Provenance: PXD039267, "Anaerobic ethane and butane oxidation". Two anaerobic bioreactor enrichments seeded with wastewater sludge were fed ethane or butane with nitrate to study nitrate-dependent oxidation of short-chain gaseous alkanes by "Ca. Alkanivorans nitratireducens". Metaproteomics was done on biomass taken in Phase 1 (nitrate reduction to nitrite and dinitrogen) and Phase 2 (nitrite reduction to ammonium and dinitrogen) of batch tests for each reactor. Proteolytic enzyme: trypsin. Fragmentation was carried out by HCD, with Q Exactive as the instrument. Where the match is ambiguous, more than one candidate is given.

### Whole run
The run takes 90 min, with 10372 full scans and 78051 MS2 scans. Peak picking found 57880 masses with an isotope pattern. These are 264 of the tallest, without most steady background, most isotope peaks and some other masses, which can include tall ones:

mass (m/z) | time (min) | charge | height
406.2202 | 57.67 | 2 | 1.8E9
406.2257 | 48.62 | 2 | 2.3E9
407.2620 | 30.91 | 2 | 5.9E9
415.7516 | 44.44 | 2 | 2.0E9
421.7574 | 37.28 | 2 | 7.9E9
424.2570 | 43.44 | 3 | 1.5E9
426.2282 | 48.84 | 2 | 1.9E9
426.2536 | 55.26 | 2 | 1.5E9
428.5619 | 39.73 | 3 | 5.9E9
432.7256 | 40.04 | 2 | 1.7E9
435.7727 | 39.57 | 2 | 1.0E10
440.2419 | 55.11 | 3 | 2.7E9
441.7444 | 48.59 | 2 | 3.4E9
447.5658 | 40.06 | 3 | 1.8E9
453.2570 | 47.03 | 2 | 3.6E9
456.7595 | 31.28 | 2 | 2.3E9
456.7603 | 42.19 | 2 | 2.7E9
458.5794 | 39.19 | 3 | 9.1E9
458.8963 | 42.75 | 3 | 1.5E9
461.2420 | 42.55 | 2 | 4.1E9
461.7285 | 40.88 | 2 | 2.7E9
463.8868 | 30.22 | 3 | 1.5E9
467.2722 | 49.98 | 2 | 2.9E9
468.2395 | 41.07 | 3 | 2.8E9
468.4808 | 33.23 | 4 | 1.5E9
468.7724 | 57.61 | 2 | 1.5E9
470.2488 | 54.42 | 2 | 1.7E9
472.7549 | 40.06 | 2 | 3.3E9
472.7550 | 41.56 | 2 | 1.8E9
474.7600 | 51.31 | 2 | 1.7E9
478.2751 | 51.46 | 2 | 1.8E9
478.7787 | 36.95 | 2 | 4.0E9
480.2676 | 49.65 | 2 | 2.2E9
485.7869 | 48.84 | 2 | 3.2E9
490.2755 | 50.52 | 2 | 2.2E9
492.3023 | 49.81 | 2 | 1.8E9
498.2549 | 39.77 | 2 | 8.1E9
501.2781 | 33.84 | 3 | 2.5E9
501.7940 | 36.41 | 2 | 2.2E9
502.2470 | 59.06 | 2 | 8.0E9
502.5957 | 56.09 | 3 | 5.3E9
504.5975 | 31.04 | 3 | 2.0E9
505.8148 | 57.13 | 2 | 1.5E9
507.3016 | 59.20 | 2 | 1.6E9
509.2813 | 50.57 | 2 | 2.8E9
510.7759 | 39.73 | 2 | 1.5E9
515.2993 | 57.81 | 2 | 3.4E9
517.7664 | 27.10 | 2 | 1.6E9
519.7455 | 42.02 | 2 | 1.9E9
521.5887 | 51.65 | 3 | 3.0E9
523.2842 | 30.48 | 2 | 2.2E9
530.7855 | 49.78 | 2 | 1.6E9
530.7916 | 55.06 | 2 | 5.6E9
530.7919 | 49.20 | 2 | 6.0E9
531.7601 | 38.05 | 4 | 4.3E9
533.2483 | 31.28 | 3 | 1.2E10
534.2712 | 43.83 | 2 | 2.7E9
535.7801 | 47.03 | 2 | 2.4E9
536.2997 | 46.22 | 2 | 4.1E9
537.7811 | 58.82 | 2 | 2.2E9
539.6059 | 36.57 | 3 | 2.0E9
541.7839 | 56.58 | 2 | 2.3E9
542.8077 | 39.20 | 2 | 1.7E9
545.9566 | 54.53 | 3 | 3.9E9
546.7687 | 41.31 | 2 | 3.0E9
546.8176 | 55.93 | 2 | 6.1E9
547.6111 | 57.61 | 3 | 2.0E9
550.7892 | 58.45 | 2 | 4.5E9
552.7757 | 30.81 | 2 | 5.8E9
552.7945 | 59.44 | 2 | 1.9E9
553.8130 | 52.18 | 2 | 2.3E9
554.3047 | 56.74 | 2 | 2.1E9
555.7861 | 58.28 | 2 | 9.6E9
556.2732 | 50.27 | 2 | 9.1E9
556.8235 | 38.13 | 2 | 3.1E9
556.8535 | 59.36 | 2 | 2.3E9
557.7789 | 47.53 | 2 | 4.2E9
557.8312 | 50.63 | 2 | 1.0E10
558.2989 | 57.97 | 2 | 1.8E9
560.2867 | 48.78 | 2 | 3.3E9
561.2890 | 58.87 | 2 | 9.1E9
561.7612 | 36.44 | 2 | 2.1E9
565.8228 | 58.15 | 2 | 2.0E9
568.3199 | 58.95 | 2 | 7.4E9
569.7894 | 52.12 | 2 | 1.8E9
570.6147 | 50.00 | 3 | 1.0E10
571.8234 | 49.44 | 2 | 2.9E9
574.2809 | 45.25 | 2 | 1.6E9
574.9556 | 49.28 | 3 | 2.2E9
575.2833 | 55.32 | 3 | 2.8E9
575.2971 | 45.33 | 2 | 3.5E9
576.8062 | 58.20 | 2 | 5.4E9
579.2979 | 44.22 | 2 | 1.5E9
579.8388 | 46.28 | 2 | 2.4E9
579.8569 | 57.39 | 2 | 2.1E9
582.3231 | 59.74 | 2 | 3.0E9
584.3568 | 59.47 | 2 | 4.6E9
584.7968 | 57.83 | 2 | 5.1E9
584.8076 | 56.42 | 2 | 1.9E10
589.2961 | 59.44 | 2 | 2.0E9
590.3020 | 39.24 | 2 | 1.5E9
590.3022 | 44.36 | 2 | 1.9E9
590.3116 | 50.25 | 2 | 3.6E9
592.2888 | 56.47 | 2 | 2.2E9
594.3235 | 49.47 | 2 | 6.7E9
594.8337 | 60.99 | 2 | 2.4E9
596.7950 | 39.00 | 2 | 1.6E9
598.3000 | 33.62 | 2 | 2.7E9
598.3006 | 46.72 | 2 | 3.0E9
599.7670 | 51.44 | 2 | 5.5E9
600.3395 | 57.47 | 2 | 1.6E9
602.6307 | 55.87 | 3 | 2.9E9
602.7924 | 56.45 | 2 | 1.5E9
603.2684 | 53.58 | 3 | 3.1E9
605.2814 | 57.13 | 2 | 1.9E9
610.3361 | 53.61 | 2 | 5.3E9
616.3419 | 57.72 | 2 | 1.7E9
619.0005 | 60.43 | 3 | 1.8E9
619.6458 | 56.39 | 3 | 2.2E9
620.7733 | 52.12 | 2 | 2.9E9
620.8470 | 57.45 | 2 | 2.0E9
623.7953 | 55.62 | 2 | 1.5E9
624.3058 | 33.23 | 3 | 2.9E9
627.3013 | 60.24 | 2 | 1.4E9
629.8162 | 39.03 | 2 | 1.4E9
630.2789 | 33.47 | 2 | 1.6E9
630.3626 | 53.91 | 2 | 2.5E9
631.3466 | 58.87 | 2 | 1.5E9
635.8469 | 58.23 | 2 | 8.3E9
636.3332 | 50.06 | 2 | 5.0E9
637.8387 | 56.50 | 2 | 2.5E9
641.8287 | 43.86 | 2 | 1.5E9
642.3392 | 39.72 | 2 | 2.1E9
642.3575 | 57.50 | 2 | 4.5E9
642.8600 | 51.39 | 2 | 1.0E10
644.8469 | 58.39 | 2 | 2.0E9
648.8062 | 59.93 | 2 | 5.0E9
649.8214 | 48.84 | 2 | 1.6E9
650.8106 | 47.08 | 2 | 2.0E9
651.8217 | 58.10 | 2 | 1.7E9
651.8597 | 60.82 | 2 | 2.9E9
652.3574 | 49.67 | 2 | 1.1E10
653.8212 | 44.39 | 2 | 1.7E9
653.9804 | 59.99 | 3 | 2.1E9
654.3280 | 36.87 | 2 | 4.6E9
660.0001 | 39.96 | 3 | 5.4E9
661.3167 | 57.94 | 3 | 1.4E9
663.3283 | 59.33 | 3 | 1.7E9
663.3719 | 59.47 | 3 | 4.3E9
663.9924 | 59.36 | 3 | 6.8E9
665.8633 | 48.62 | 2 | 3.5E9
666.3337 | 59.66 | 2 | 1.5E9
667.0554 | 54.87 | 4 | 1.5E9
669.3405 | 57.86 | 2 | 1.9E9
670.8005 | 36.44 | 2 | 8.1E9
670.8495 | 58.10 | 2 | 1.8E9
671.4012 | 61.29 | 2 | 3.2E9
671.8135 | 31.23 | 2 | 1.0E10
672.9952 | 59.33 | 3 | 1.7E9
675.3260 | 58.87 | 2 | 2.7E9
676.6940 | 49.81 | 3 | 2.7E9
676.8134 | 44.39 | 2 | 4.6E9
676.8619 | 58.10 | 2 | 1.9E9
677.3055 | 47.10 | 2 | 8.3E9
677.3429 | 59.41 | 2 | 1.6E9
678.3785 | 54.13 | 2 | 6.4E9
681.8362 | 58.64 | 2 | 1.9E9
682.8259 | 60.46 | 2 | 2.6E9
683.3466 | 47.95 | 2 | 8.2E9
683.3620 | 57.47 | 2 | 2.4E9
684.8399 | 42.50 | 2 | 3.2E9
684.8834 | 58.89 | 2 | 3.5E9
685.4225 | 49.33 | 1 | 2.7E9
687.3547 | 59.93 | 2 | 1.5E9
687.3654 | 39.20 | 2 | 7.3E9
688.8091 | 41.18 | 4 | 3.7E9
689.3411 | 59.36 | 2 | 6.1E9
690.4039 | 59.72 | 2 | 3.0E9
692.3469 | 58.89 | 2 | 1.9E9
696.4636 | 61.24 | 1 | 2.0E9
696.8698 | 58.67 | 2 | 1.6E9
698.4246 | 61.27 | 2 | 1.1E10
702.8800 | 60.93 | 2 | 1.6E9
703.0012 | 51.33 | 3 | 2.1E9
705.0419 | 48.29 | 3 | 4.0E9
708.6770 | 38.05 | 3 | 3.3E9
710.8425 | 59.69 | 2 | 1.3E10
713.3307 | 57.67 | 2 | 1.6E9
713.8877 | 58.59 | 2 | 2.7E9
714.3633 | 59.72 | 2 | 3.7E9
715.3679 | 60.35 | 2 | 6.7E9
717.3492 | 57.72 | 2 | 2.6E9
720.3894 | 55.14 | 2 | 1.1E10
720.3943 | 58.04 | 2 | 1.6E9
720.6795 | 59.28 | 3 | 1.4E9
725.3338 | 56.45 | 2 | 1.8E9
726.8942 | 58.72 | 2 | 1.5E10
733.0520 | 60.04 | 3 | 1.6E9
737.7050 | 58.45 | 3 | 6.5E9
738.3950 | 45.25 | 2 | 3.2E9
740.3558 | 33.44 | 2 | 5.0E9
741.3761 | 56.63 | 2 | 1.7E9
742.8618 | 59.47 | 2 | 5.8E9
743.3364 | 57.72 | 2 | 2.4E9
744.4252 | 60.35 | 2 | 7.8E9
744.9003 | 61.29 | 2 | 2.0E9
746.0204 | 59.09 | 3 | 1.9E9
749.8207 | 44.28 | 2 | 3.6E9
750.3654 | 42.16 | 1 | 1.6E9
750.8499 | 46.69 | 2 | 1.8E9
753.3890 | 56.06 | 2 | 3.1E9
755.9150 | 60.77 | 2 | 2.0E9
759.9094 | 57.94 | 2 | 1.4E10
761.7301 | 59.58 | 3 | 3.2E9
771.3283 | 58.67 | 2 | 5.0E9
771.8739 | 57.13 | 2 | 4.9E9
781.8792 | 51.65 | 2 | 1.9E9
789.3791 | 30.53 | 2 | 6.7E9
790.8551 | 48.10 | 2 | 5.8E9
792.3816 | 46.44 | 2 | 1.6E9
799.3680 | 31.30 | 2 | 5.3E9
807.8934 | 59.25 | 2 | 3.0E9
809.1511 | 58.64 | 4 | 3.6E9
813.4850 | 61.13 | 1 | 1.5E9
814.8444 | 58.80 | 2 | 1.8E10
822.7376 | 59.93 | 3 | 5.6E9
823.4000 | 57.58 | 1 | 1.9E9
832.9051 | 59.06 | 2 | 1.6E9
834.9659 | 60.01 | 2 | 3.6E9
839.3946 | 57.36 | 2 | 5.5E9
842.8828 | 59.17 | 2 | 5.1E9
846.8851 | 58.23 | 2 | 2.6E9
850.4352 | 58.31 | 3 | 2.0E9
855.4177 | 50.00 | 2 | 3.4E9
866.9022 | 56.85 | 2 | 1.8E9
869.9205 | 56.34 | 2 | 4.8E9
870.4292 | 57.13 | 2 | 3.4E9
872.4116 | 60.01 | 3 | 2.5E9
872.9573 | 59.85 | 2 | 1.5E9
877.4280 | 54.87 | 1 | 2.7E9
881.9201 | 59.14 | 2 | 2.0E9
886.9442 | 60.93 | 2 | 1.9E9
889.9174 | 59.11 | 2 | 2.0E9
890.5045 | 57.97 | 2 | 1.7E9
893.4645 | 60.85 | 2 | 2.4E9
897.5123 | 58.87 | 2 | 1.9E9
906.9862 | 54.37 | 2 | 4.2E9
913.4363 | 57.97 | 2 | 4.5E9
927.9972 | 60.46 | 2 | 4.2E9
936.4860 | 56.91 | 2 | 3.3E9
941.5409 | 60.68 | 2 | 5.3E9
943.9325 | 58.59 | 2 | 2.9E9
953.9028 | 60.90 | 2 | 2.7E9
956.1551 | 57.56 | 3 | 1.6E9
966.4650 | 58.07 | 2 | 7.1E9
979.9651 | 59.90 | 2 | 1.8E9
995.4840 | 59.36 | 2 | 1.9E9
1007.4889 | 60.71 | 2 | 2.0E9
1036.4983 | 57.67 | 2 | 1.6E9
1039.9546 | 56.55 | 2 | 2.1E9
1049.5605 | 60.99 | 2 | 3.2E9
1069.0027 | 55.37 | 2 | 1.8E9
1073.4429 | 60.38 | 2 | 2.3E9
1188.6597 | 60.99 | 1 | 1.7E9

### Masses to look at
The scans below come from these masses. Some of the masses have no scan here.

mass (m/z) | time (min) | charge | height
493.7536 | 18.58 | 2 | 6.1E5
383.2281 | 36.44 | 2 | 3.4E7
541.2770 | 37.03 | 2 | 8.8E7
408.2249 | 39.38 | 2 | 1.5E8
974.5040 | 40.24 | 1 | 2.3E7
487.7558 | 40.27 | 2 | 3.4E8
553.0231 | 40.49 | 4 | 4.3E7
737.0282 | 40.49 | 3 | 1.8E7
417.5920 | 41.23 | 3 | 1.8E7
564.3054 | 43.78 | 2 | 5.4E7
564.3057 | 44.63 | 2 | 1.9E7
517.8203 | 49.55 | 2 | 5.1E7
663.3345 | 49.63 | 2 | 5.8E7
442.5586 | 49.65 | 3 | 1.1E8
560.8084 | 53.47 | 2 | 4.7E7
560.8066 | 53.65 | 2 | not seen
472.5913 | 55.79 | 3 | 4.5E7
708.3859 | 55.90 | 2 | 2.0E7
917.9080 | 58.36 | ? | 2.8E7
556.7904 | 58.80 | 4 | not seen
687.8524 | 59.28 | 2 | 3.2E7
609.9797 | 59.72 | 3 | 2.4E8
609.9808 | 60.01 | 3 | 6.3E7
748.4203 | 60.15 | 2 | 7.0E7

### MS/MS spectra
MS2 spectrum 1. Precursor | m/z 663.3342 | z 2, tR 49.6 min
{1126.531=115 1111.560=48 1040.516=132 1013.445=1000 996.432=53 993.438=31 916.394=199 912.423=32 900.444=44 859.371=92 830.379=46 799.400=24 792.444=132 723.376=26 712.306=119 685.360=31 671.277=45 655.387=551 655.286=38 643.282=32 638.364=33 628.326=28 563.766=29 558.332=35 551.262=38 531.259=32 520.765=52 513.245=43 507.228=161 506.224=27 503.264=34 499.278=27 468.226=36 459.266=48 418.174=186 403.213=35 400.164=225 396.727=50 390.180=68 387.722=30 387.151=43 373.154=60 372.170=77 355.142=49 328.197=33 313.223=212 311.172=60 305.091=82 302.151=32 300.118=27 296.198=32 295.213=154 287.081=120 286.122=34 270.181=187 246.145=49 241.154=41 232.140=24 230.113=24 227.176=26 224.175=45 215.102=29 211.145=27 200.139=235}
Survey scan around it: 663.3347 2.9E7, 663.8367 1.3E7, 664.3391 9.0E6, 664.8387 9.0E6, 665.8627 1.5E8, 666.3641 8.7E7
Rank 1: DVDGFHPVNIGR 99%
Annotation: 655.387: y(6); 792.444: y(7); 396.727: y(7)^2+; 1111.560: y(10); 459.266: y(4); 671.277: b(6); 387.151: b(4); 558.332: y(5); 638.364: y(6)-17; 328.197: y(6)^2+; 643.282: a(6); 215.102: b(2); 232.140: y(2)

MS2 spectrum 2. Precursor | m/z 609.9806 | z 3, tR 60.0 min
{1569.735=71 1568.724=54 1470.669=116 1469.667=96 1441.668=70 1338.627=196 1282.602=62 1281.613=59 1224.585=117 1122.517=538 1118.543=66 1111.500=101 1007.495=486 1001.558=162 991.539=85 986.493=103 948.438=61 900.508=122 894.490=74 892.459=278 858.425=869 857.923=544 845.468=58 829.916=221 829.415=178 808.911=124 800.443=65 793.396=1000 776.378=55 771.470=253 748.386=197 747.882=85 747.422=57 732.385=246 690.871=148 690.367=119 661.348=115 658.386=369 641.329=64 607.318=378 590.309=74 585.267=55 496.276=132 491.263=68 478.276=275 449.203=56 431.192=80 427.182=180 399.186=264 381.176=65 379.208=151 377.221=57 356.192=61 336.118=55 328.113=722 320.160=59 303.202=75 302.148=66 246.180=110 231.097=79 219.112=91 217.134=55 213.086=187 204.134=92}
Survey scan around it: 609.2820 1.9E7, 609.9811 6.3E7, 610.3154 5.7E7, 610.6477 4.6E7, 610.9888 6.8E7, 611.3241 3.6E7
Rank 1: IGYDVLRDEYLNMVK 90%
Annotation: 858.425: y(14)^2+ isotope; 857.923: y(14)^2+; 829.916: y(13)^2+ isotope; 829.415: y(13)^2+; 690.871: y(11)^2+ isotope; 690.367: y(11)^2+; 1224.585: b(10); 661.348: b(6); 246.180: y(2); 747.882: y(12)^2+; 431.192: b(4)-18; 491.263: y(4); 377.221: y(3); 449.203: b(4)

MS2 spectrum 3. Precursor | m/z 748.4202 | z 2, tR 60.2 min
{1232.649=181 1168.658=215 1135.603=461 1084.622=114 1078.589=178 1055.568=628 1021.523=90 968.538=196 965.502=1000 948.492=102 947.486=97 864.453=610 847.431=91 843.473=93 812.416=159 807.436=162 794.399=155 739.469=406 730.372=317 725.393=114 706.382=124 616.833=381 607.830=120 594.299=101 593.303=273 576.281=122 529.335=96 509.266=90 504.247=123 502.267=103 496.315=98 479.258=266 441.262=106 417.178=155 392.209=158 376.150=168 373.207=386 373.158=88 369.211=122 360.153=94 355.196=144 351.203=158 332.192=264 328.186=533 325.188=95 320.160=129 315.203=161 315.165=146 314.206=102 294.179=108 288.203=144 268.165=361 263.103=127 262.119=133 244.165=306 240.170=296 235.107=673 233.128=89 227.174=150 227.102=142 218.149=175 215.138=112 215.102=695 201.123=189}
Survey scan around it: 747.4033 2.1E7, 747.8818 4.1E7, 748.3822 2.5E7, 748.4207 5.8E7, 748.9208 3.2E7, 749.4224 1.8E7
Rank 1: DVLLSGGDPLTLAPK 99%
Annotation: 215.102: b(2); 1055.568: y(11); 328.186: b(3); 739.469: y(7); 244.165: y(2); 1168.658: y(12); 968.538: y(10); 315.203: y(3); 315.165: int. LSGG; 314.206: int. LLS; 496.315: int. PLTLA; 529.335: y(5)

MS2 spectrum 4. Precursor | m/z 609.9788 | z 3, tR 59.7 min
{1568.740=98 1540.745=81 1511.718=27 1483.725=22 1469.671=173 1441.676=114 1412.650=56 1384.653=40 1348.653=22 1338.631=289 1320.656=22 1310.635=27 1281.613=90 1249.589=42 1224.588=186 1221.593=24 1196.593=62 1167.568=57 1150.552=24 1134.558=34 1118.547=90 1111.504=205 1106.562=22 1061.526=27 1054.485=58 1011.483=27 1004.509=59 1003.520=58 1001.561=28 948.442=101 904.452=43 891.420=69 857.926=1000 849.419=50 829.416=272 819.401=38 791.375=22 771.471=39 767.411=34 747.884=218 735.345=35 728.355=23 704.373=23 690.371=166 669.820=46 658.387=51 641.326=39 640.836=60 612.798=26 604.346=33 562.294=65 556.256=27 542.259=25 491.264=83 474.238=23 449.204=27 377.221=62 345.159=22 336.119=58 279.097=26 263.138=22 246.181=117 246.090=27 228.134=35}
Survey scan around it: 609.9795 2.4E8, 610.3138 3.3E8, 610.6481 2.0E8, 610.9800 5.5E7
Same precursor as scan 2 and at about the same time. Shared peaks include scan 2's b(10), y(2), y(3), y(4), y(11)^2+, y(12)^2+, y(13)^2+ and y(14)^2+.
Rank 1: IGYDVLRDEYLNMVK 99%
Annotation: 857.926: y(14)^2+; 829.416: y(13)^2+; 747.884: y(12)^2+; 1224.588: b(10); 690.371: y(11)^2+; 246.181: y(2); 491.264: y(4); 377.221: y(3); 1196.593: a(10); 640.836: y(10)^2+; 336.119: int. GYD; 849.419: y(14)-17^2+; 228.134: int. LN; 767.411: y(6); 604.346: y(5); 1011.483: y(8); 246.090: int. NM; 1061.526: b(9); 449.204: b(4); 612.798: b(10)^2+; 279.097: int. YD; 1150.552: y(9)-17; 474.238: y(4)-17; 1320.656: b(11)-17; 345.159: int. NMV

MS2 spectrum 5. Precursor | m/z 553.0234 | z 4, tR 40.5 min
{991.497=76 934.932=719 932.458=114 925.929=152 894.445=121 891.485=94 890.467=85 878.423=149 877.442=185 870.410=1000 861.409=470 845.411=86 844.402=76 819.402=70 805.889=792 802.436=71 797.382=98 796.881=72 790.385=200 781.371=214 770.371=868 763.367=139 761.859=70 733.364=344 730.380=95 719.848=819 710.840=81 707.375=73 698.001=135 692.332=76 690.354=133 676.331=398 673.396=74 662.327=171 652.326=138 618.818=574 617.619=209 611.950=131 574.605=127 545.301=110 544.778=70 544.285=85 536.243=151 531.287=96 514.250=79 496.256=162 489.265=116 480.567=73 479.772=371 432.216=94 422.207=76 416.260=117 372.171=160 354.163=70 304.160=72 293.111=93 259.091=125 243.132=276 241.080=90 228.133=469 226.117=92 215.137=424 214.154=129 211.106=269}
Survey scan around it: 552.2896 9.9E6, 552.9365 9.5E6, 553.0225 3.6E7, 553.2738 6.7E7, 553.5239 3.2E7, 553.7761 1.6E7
Rank 1: VQIEEATSDYDREKLQER 99%
Annotation: 870.410: y(14)^2+; 770.371: y(12)^2+; 719.848: y(11)^2+; 805.889: y(13)^2+; 934.932: y(15)^2+; 618.818: y(9)^2+; 861.409: y(14)-18^2+; 228.133: b(2); 215.137: int. IE-28; 676.331: y(10)^2+; 479.772: y(7)^2+; 243.132: int. IE; 211.106: b(2)-17; 925.929: y(15)-18^2+; 652.326: b(6)-18; 259.091: int. EE; 545.301: y(4); 797.382: y(13)-17^2+; 432.216: y(3); 241.080: int. EE-18; 710.840: y(11)-18^2+; 673.396: y(5); 304.160: y(2); 796.881: y(13)-18^2+; 802.436: y(6); 761.859: y(12)-17^2+

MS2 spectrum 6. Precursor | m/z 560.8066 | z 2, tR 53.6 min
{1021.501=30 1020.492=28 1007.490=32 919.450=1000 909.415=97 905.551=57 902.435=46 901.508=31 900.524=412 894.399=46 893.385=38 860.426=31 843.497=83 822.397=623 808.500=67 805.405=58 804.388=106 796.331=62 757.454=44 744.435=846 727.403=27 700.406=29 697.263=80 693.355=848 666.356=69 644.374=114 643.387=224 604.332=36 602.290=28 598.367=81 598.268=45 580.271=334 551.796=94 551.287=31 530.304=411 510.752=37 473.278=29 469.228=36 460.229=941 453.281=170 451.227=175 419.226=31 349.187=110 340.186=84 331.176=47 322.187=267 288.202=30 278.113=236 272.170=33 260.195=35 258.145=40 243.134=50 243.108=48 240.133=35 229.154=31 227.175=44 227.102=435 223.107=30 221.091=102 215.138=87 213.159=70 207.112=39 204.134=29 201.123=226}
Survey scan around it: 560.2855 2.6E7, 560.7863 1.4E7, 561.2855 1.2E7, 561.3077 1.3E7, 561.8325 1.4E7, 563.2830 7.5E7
Rank 1: GYGVTLGNALR 99%
Annotation: 744.435: y(7); 900.524: y(9); 530.304: y(5); 278.113: b(3); 643.387: y(6); 221.091: b(2); 843.497: y(8); 243.108: int. GNA; 258.145: int. GVT; 240.133: int. GVT-18; 288.202: y(2); 473.278: y(4); 727.403: y(7)-17

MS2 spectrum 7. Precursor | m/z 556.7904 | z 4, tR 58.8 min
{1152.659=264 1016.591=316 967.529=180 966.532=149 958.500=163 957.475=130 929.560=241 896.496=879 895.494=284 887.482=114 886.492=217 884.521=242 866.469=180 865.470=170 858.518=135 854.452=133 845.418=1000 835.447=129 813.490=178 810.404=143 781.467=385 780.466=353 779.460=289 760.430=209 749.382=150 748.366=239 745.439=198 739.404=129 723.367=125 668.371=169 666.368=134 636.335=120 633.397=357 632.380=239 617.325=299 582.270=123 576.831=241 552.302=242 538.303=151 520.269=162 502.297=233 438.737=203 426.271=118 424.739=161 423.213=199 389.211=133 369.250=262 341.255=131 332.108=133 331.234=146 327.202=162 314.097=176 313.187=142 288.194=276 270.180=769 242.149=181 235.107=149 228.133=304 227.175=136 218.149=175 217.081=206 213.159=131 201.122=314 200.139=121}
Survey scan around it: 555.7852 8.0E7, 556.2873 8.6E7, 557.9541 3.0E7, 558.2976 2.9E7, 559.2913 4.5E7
Rank 1: VQVIRPGDTHYLPMDIVDR 99%
Annotation: 845.418: y(7); 228.133: b(2); 617.325: y(5); 552.302: b(10)^2+; 748.366: y(6); 502.297: y(4); 423.213: y(7)^2+; 967.529: b(9) isotope; 958.500: y(8); 327.202: b(3); 424.739: b(8)-17^2+; 966.532: b(9); 389.211: y(3); 200.139: a(2)

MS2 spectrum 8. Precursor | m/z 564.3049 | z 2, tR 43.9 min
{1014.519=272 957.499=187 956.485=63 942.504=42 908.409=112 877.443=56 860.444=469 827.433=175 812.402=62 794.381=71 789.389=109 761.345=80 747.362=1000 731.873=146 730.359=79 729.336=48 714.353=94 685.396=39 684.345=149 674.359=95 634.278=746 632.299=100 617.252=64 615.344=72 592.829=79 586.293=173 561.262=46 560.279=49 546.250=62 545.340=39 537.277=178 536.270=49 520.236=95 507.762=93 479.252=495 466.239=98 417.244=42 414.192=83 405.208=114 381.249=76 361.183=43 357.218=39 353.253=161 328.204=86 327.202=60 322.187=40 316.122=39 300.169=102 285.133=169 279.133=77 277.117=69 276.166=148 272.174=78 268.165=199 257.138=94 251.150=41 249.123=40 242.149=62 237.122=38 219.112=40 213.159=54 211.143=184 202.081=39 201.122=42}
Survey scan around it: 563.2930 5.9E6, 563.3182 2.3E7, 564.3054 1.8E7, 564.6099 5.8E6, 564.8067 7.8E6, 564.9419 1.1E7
Rank 1: LGPLINDETR 99%
Annotation: 747.362: y(6); 634.278: y(5); 479.252: y(8)^2+; 860.444: y(7); 1014.519: y(9); 268.165: b(3); 957.499: y(8); 211.143: int. PL; 353.253: a(4); 276.166: y(2); 405.208: y(3); 520.236: y(4); 507.762: y(9)^2+; 381.249: b(4); 617.252: y(5)-17

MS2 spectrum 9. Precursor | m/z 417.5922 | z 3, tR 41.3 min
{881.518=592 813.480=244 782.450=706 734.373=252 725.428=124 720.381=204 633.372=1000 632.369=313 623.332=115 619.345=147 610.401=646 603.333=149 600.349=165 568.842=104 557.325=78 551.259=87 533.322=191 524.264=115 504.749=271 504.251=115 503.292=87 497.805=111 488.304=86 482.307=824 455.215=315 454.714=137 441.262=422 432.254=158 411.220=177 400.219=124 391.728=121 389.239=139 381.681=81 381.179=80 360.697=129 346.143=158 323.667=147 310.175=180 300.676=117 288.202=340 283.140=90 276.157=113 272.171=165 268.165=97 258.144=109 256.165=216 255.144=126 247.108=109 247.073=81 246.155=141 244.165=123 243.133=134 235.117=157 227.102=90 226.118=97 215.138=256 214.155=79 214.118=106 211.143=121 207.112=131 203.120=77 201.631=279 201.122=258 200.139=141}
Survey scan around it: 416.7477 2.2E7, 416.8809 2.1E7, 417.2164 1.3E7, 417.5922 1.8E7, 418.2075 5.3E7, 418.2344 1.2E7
Rank 1: IAAIVRARHSR picked at isotope +1 98%
Annotation: 782.450: y(6); 881.518: y(7); 441.262: y(7)^2+; 256.165: b(3); 533.322: y(9)^2+; 432.254: y(7)-18^2+; 391.728: y(6)^2+; 497.805: y(8)^2+; 568.842: y(10)^2+

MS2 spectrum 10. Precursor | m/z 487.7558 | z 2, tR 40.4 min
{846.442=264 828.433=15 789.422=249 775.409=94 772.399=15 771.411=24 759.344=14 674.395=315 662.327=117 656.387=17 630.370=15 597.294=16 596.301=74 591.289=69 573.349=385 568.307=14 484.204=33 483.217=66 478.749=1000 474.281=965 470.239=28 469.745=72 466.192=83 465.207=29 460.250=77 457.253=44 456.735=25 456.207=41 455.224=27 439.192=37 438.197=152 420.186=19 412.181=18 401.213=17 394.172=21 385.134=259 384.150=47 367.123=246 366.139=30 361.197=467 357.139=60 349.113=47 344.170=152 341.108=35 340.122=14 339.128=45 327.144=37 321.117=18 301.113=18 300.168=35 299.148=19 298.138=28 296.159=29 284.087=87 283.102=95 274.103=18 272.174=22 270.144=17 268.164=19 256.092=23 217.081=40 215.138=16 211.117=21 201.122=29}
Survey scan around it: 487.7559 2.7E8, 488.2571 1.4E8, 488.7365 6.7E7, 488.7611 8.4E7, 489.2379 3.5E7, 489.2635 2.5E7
Rank 1: QAIAMGIDR 75%
Annotation: 478.749: p-18^2+; 846.442: y(8); 662.327: y(6); 775.409: y(7); 460.250: y(4); 591.289: y(5); 296.159: b(3)-17; 828.433: y(8)-18

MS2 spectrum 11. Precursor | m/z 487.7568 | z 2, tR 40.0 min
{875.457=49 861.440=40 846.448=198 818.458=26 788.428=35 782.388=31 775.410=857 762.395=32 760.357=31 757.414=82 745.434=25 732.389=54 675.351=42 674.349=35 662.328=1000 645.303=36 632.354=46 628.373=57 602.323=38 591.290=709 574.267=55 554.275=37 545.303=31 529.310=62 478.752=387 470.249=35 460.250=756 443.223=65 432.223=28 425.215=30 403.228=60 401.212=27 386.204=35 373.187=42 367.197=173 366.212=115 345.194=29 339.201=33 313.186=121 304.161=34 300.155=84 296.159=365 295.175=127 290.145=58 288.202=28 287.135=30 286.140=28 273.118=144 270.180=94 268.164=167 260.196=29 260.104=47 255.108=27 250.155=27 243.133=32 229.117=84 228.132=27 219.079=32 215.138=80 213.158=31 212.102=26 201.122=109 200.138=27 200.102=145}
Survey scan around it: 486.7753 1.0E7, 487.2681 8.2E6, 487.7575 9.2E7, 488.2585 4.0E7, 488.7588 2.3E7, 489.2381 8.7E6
Rank 1: QAIAMGIDR 99%
Annotation: 662.328: y(6); 775.410: y(7); 460.250: y(4); 591.290: y(5); 478.752: p-18^2+; 296.159: b(3)-17; 846.448: y(8); 367.197: b(4)-17; 200.102: b(2); 273.118: y(2)-17; 295.175: b(3)-18; 313.186: b(3); 366.212: b(4)-18; 201.122: int. ID-28; 229.117: int. ID; 443.223: y(4)-17; 403.228: y(3); 290.145: y(2); 574.267: y(5)-17; 260.104: int. AMG; 373.187: int. IAMG; 554.275: b(6)-18; 645.303: y(6)-17; 386.204: y(3)-17; 782.388: b(8)-18; 286.140: int. GID

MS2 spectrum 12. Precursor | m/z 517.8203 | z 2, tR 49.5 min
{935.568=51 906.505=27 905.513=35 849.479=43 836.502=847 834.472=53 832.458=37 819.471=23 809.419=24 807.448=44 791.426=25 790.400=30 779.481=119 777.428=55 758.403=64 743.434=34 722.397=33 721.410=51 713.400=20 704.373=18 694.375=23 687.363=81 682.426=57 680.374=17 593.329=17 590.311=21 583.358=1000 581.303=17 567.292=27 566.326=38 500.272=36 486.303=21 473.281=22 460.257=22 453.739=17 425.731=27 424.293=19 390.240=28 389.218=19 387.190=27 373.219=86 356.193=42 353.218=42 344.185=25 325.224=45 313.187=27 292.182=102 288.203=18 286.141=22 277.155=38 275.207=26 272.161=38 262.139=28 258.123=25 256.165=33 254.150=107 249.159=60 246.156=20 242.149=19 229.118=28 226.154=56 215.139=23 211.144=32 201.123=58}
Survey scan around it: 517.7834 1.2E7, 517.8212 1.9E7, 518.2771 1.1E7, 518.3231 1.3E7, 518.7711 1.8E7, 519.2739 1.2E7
Rank 1: VVGPVPLPTR 99%
Annotation: 583.358: y(5); 836.502: y(8); 779.481: y(7); 254.150: int. VGP; 292.182: y(5)^2+; 373.219: y(3); 682.426: y(6); 935.568: y(9); 325.224: a(4); 353.218: b(4); 356.193: y(3)-17; 566.326: y(5)-17; 256.165: b(3); 211.144: int. PL; 390.240: y(7)^2+; 819.471: y(8)-17; 486.303: y(4)

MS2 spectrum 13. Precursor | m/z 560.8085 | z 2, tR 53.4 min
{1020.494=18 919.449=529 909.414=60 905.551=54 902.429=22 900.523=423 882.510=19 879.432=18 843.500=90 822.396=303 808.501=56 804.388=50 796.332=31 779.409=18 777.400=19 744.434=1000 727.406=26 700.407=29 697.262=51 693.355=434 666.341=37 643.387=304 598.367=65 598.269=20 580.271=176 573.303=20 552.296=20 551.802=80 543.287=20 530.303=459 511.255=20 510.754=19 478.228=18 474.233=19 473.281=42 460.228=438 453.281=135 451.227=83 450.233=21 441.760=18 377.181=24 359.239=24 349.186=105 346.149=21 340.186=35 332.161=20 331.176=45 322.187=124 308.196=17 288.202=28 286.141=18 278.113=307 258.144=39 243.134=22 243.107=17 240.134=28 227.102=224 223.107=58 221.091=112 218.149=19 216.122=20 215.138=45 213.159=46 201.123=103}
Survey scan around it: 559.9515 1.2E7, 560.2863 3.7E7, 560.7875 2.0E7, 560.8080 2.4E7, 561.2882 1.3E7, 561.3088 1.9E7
Same precursor as scan 6 and at about the same time. The peaks in common include that scan's b(3), y(2), y(4), y(5), y(6), y(7), y(8) and y(9).
Rank 1: GYGVTLGNALR 99%
Annotation: 744.434: y(7); 530.303: y(5); 900.523: y(9); 278.113: b(3); 643.387: y(6); 221.091: b(2); 349.186: a(4); 201.123: int. VT; 843.500: y(8); 551.802: p-18^2+; 215.138: int. TL; 473.281: y(4); 258.144: int. GVT; 240.134: int. GVT-18; 288.202: y(2); 727.406: y(7)-17; 359.239: y(3); 377.181: b(4); 450.233: a(5); 573.303: b(6)-18; 552.296: p-17^2+; 882.510: y(9)-18; 478.228: b(5); 441.760: y(9)-18^2+; 243.107: int. GNA

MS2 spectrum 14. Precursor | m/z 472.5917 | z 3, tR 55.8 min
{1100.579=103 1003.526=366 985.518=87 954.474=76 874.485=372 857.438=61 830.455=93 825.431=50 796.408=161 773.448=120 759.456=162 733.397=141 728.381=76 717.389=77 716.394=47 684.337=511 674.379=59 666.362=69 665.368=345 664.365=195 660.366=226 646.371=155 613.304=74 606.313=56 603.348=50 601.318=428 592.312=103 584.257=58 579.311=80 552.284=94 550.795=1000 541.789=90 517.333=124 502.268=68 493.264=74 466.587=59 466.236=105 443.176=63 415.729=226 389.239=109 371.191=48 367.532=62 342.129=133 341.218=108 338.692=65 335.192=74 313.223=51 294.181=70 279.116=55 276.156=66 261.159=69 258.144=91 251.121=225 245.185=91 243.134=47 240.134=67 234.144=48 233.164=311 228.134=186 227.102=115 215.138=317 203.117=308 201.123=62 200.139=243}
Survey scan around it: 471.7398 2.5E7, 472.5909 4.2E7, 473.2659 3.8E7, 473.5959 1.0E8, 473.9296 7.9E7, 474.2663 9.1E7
Rank 1: TLTPEDLEKIEK 99%
Annotation: 550.795: y(9)^2+; 601.318: y(10)^2+; 874.485: y(7); 1003.526: y(8); 215.138: b(2); 759.456: y(6); 646.371: y(5); 342.129: int. PED; 517.333: y(4); 227.102: int. PE; 389.239: y(3); 1100.579: y(9); 592.312: y(10)-18^2+; 258.144: y(2)-18; 541.789: y(9)-18^2+; 985.518: y(8)-18; 493.264: y(8)-18^2+; 502.268: y(8)^2+; 276.156: y(2); 443.176: int. TPED; 367.532: y(9)^3+; 466.587: p-18^3+; 584.257: int. PEDLE; 243.134: int. LE

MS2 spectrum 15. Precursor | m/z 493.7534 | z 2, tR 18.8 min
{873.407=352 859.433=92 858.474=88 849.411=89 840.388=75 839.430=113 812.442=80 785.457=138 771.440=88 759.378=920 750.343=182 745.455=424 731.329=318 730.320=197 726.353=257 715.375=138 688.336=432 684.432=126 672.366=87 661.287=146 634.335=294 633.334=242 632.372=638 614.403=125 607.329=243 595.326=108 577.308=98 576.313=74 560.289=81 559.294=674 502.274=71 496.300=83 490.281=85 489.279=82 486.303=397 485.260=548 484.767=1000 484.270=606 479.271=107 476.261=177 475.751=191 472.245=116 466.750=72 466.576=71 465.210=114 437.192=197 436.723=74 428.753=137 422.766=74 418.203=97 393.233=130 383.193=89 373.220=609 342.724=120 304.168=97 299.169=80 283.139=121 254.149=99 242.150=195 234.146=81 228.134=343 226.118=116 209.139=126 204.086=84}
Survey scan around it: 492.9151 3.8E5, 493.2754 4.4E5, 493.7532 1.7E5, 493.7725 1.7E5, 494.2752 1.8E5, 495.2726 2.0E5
Rank 1: INAEGGVNGR 99%
Annotation: 759.378: y(8); 559.294: y(6); 688.336: y(7); 873.407: y(9); 228.134: b(2); 299.169: b(3); 502.274: y(5)

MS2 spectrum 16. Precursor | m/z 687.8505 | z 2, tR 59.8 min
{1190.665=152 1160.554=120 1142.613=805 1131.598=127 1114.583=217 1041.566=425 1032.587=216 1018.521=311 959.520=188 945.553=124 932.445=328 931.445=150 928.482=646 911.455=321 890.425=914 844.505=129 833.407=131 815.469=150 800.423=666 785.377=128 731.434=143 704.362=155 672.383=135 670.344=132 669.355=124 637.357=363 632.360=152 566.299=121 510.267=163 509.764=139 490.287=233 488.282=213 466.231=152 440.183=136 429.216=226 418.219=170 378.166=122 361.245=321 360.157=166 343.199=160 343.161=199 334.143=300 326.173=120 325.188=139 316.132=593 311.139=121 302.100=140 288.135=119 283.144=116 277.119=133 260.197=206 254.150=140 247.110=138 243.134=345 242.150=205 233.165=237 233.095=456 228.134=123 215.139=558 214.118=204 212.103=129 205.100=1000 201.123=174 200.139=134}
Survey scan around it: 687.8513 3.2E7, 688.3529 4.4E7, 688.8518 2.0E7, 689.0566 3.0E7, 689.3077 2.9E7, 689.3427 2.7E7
Rank 1: TMTLQYFETLK 99%
Annotation: 205.100: a(2); 1142.613: y(9); 800.423: y(6); 928.482: y(7); 316.132: b(3)-18; 215.139: int. TL; 233.095: b(2); 1041.566: y(8); 637.357: y(5); 361.245: y(3); 911.455: y(7)-17; 334.143: b(3); 490.287: y(4); 429.216: b(4)-18; 260.197: y(2); 242.150: int. LQ; 360.157: int. FET-18; 343.199: int. TLQ; 325.188: int. TLQ-18; 440.183: int. YFE; 277.119: int. FE; 378.166: int. FET; 311.139: int. YF; 283.144: int. YF-28

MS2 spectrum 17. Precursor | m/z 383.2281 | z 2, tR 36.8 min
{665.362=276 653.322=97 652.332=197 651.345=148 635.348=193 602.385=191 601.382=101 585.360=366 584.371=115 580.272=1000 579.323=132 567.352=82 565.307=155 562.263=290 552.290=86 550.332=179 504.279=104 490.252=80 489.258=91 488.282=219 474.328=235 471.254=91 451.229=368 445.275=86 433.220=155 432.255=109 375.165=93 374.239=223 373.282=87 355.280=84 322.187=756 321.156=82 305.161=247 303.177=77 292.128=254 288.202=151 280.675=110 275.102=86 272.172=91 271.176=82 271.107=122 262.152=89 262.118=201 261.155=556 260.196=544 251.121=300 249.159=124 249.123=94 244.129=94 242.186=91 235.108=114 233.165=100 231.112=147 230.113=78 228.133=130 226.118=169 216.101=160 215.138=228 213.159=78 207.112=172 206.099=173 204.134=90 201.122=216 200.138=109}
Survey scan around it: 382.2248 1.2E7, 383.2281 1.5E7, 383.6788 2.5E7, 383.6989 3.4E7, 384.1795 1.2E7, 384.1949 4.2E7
Rank 1: unassigned

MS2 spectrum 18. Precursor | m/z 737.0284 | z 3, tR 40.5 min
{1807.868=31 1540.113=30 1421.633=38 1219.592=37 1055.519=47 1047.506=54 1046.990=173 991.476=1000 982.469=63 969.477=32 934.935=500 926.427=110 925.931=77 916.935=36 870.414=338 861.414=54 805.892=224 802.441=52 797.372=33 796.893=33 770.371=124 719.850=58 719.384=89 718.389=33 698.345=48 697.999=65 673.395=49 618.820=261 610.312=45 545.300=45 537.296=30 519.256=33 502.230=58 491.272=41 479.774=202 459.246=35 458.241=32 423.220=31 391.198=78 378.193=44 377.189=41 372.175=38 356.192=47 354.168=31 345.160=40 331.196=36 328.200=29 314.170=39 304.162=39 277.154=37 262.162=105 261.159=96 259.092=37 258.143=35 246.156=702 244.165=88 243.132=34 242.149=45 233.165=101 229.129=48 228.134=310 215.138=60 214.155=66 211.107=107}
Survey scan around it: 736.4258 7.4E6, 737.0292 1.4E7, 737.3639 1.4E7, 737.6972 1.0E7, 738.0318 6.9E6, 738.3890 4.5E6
Same neutral mass as scan 5, in a different charge state and at about the same time. Recurring here: that scan's y(6), y(7)^2+, y(9)^2+, y(11)^2+, y(12)^2+, y(13)^2+, y(14)^2+ and y(15)^2+.
Rank 1: VQIEEATSDYDREKLQER 99%
Annotation: 991.476: y(16)^2+; 934.935: y(15)^2+; 870.414: y(14)^2+; 228.134: b(2); 618.820: y(9)^2+; 805.892: y(13)^2+; 479.774: y(7)^2+; 1046.990: y(17)-17^2+; 770.371: y(12)^2+; 926.427: y(15)-17^2+; 211.107: b(2)-17; 925.931: y(15)-18^2+; 214.155: int. QI-28; 982.469: y(16)-18^2+; 215.138: int. IE-28; 719.850: y(11)^2+; 861.414: y(14)-18^2+; 802.441: y(6); 673.395: y(5); 242.149: int. QI; 545.300: y(4); 610.312: y(9)-17^2+; 304.162: y(2); 372.175: int. IEE; 259.092: int. EE; 258.143: int. EK; 243.132: int. IE; 797.372: y(13)-17^2+; 796.893: y(13)-18^2+; 354.168: int. IEE-18; 328.200: y(5)-18^2+

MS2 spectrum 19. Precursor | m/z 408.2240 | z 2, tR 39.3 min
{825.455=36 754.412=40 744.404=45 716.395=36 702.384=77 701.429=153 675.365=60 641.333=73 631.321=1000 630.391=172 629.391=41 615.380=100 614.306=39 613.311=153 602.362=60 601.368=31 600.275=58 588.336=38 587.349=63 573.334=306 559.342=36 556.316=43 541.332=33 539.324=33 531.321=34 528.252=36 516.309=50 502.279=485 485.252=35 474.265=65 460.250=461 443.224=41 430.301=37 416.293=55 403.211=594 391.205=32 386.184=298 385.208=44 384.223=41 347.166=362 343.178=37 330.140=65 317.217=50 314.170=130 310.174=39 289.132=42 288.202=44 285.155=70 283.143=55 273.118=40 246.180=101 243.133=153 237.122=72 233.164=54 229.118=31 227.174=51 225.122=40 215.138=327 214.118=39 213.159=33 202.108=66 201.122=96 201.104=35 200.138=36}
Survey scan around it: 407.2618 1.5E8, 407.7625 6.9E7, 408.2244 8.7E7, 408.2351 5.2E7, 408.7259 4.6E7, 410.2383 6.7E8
Rank 1: ALEVPMR 99%
Annotation: 631.321: y(5); 403.211: y(3); 502.279: y(4); 386.184: y(3)-17; 613.311: y(5)-18; 243.133: y(4)-17^2+; 314.170: b(3); 201.122: int. EV-28; 641.333: b(6); 744.404: y(6); 289.132: y(2)-17; 485.252: y(4)-17; 229.118: int. EV

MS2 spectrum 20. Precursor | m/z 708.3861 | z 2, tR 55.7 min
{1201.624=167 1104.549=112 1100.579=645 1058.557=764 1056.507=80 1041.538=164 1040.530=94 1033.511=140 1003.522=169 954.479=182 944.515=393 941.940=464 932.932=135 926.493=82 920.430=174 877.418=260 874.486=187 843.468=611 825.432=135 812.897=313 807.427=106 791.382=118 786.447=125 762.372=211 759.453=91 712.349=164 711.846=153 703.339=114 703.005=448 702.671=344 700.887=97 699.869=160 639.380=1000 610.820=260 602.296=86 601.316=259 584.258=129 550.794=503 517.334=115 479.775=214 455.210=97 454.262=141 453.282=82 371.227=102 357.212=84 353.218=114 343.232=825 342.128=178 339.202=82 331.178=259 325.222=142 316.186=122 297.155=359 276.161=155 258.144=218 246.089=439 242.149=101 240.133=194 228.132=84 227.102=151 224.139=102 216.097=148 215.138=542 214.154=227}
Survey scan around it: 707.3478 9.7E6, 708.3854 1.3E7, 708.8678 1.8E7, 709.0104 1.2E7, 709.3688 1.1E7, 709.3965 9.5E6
Same neutral mass as scan 14, in a different charge state and at about the same time. Recurring here: that scan's b(2), y(4), y(6), y(7), y(8), y(9), y(9)^2+ and y(10)^2+.
Rank 1: TLTPEDLEKIEK 99%
Annotation: 1100.579: y(9); 215.138: b(2); 550.794: y(9)^2+; 601.316: y(10)^2+; 258.144: y(2)-18; 874.486: y(7); 342.128: int. PED; 1003.522: y(8); 1201.624: y(10); 712.349: int. PEDLEK; 699.869: p-17^2+; 584.258: int. PEDLE; 316.186: b(3); 517.334: y(4); 371.227: y(3)-18; 455.210: int. PEDL; 759.453: y(6)

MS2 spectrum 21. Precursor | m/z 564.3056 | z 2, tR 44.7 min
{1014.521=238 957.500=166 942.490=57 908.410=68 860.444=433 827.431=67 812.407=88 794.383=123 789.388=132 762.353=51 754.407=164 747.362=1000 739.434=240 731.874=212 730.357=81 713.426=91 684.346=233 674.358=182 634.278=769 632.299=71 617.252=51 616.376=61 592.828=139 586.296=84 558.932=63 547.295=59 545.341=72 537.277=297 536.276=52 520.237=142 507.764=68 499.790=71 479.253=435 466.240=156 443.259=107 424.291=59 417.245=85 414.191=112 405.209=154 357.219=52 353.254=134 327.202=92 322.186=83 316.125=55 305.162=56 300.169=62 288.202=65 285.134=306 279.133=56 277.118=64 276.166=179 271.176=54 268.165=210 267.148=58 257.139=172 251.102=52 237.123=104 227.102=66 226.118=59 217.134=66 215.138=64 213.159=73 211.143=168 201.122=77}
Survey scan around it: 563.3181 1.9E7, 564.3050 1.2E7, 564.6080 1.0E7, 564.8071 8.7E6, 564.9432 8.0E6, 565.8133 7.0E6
Same precursor as scan 8. Shared peaks include scan 8's y(4), y(5), y(6), y(7), y(8), y(8)^2+, y(9) and y(9)^2+.
Rank 1: LGPLINDETR 99%
Annotation: 747.362: y(6); 634.278: y(5); 479.253: y(8)^2+; 860.444: y(7); 1014.521: y(9); 268.165: b(3); 276.166: y(2); 211.143: int. PL; 957.500: y(8); 405.209: y(3); 520.237: y(4); 507.764: y(9)^2+; 617.252: y(5)-17

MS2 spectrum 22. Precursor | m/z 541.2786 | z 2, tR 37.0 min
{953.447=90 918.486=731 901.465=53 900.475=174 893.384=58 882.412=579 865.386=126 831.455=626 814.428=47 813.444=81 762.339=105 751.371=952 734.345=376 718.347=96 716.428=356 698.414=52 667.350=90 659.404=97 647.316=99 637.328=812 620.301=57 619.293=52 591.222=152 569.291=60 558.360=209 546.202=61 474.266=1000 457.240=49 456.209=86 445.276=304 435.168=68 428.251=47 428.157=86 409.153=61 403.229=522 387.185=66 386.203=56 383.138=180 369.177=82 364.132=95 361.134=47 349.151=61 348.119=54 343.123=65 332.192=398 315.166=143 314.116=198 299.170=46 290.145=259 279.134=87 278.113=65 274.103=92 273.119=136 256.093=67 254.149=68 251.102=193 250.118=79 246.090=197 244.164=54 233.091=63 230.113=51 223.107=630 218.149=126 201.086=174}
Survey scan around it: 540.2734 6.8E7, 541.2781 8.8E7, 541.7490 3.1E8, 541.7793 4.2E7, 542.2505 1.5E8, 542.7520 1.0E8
Rank 1: YSDGTILNAK 50%; else YSDGTLLNAK 50%
Mass alone cannot separate the I and L versions.
Annotation (best match): 918.486: y(9); 223.107: a(2); 831.455: y(8); 332.192: y(3); 716.428: y(7); 445.276: y(4); 558.360: y(5); 251.102: b(2); 900.475: y(9)-18; 315.166: y(3)-17; 218.149: y(2); 659.404: y(6); 274.103: int. DGT; 813.444: y(8)-18; 256.093: int. DGT-18; 387.185: int. DGTI; 233.091: b(2)-18; 348.119: b(3)-18; 901.465: y(9)-17; 698.414: y(7)-18; 814.428: y(8)-17; 361.134: int. SDGT; 428.251: y(4)-17; 299.170: int. LNA

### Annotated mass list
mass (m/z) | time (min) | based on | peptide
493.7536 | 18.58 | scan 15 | INAEGGVNGR
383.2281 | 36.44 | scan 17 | unknown
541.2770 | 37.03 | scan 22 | YSDGTILNAK (I or L uncertain)
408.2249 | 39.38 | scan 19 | ALEVPMR
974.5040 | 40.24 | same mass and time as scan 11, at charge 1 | QAIAMGIDR
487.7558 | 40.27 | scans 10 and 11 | QAIAMGIDR
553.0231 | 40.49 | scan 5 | VQIEEATSDYDREKLQER
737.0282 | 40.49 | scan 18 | VQIEEATSDYDREKLQER
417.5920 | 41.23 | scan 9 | IAAIVRARHSR picked at isotope +1
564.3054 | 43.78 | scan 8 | LGPLINDETR
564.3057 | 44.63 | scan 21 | LGPLINDETR
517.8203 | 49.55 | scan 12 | VVGPVPLPTR
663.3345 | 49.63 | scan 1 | DVDGFHPVNIGR
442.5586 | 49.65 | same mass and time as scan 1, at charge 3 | DVDGFHPVNIGR
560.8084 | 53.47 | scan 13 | GYGVTLGNALR
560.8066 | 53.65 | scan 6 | GYGVTLGNALR
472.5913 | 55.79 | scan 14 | TLTPEDLEKIEK
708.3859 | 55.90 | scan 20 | TLTPEDLEKIEK
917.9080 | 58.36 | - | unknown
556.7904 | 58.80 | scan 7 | VQVIRPGDTHYLPMDIVDR
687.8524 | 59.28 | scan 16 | TMTLQYFETLK
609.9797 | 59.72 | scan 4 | IGYDVLRDEYLNMVK
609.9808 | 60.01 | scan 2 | IGYDVLRDEYLNMVK
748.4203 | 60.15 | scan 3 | DVLLSGGDPLTLAPK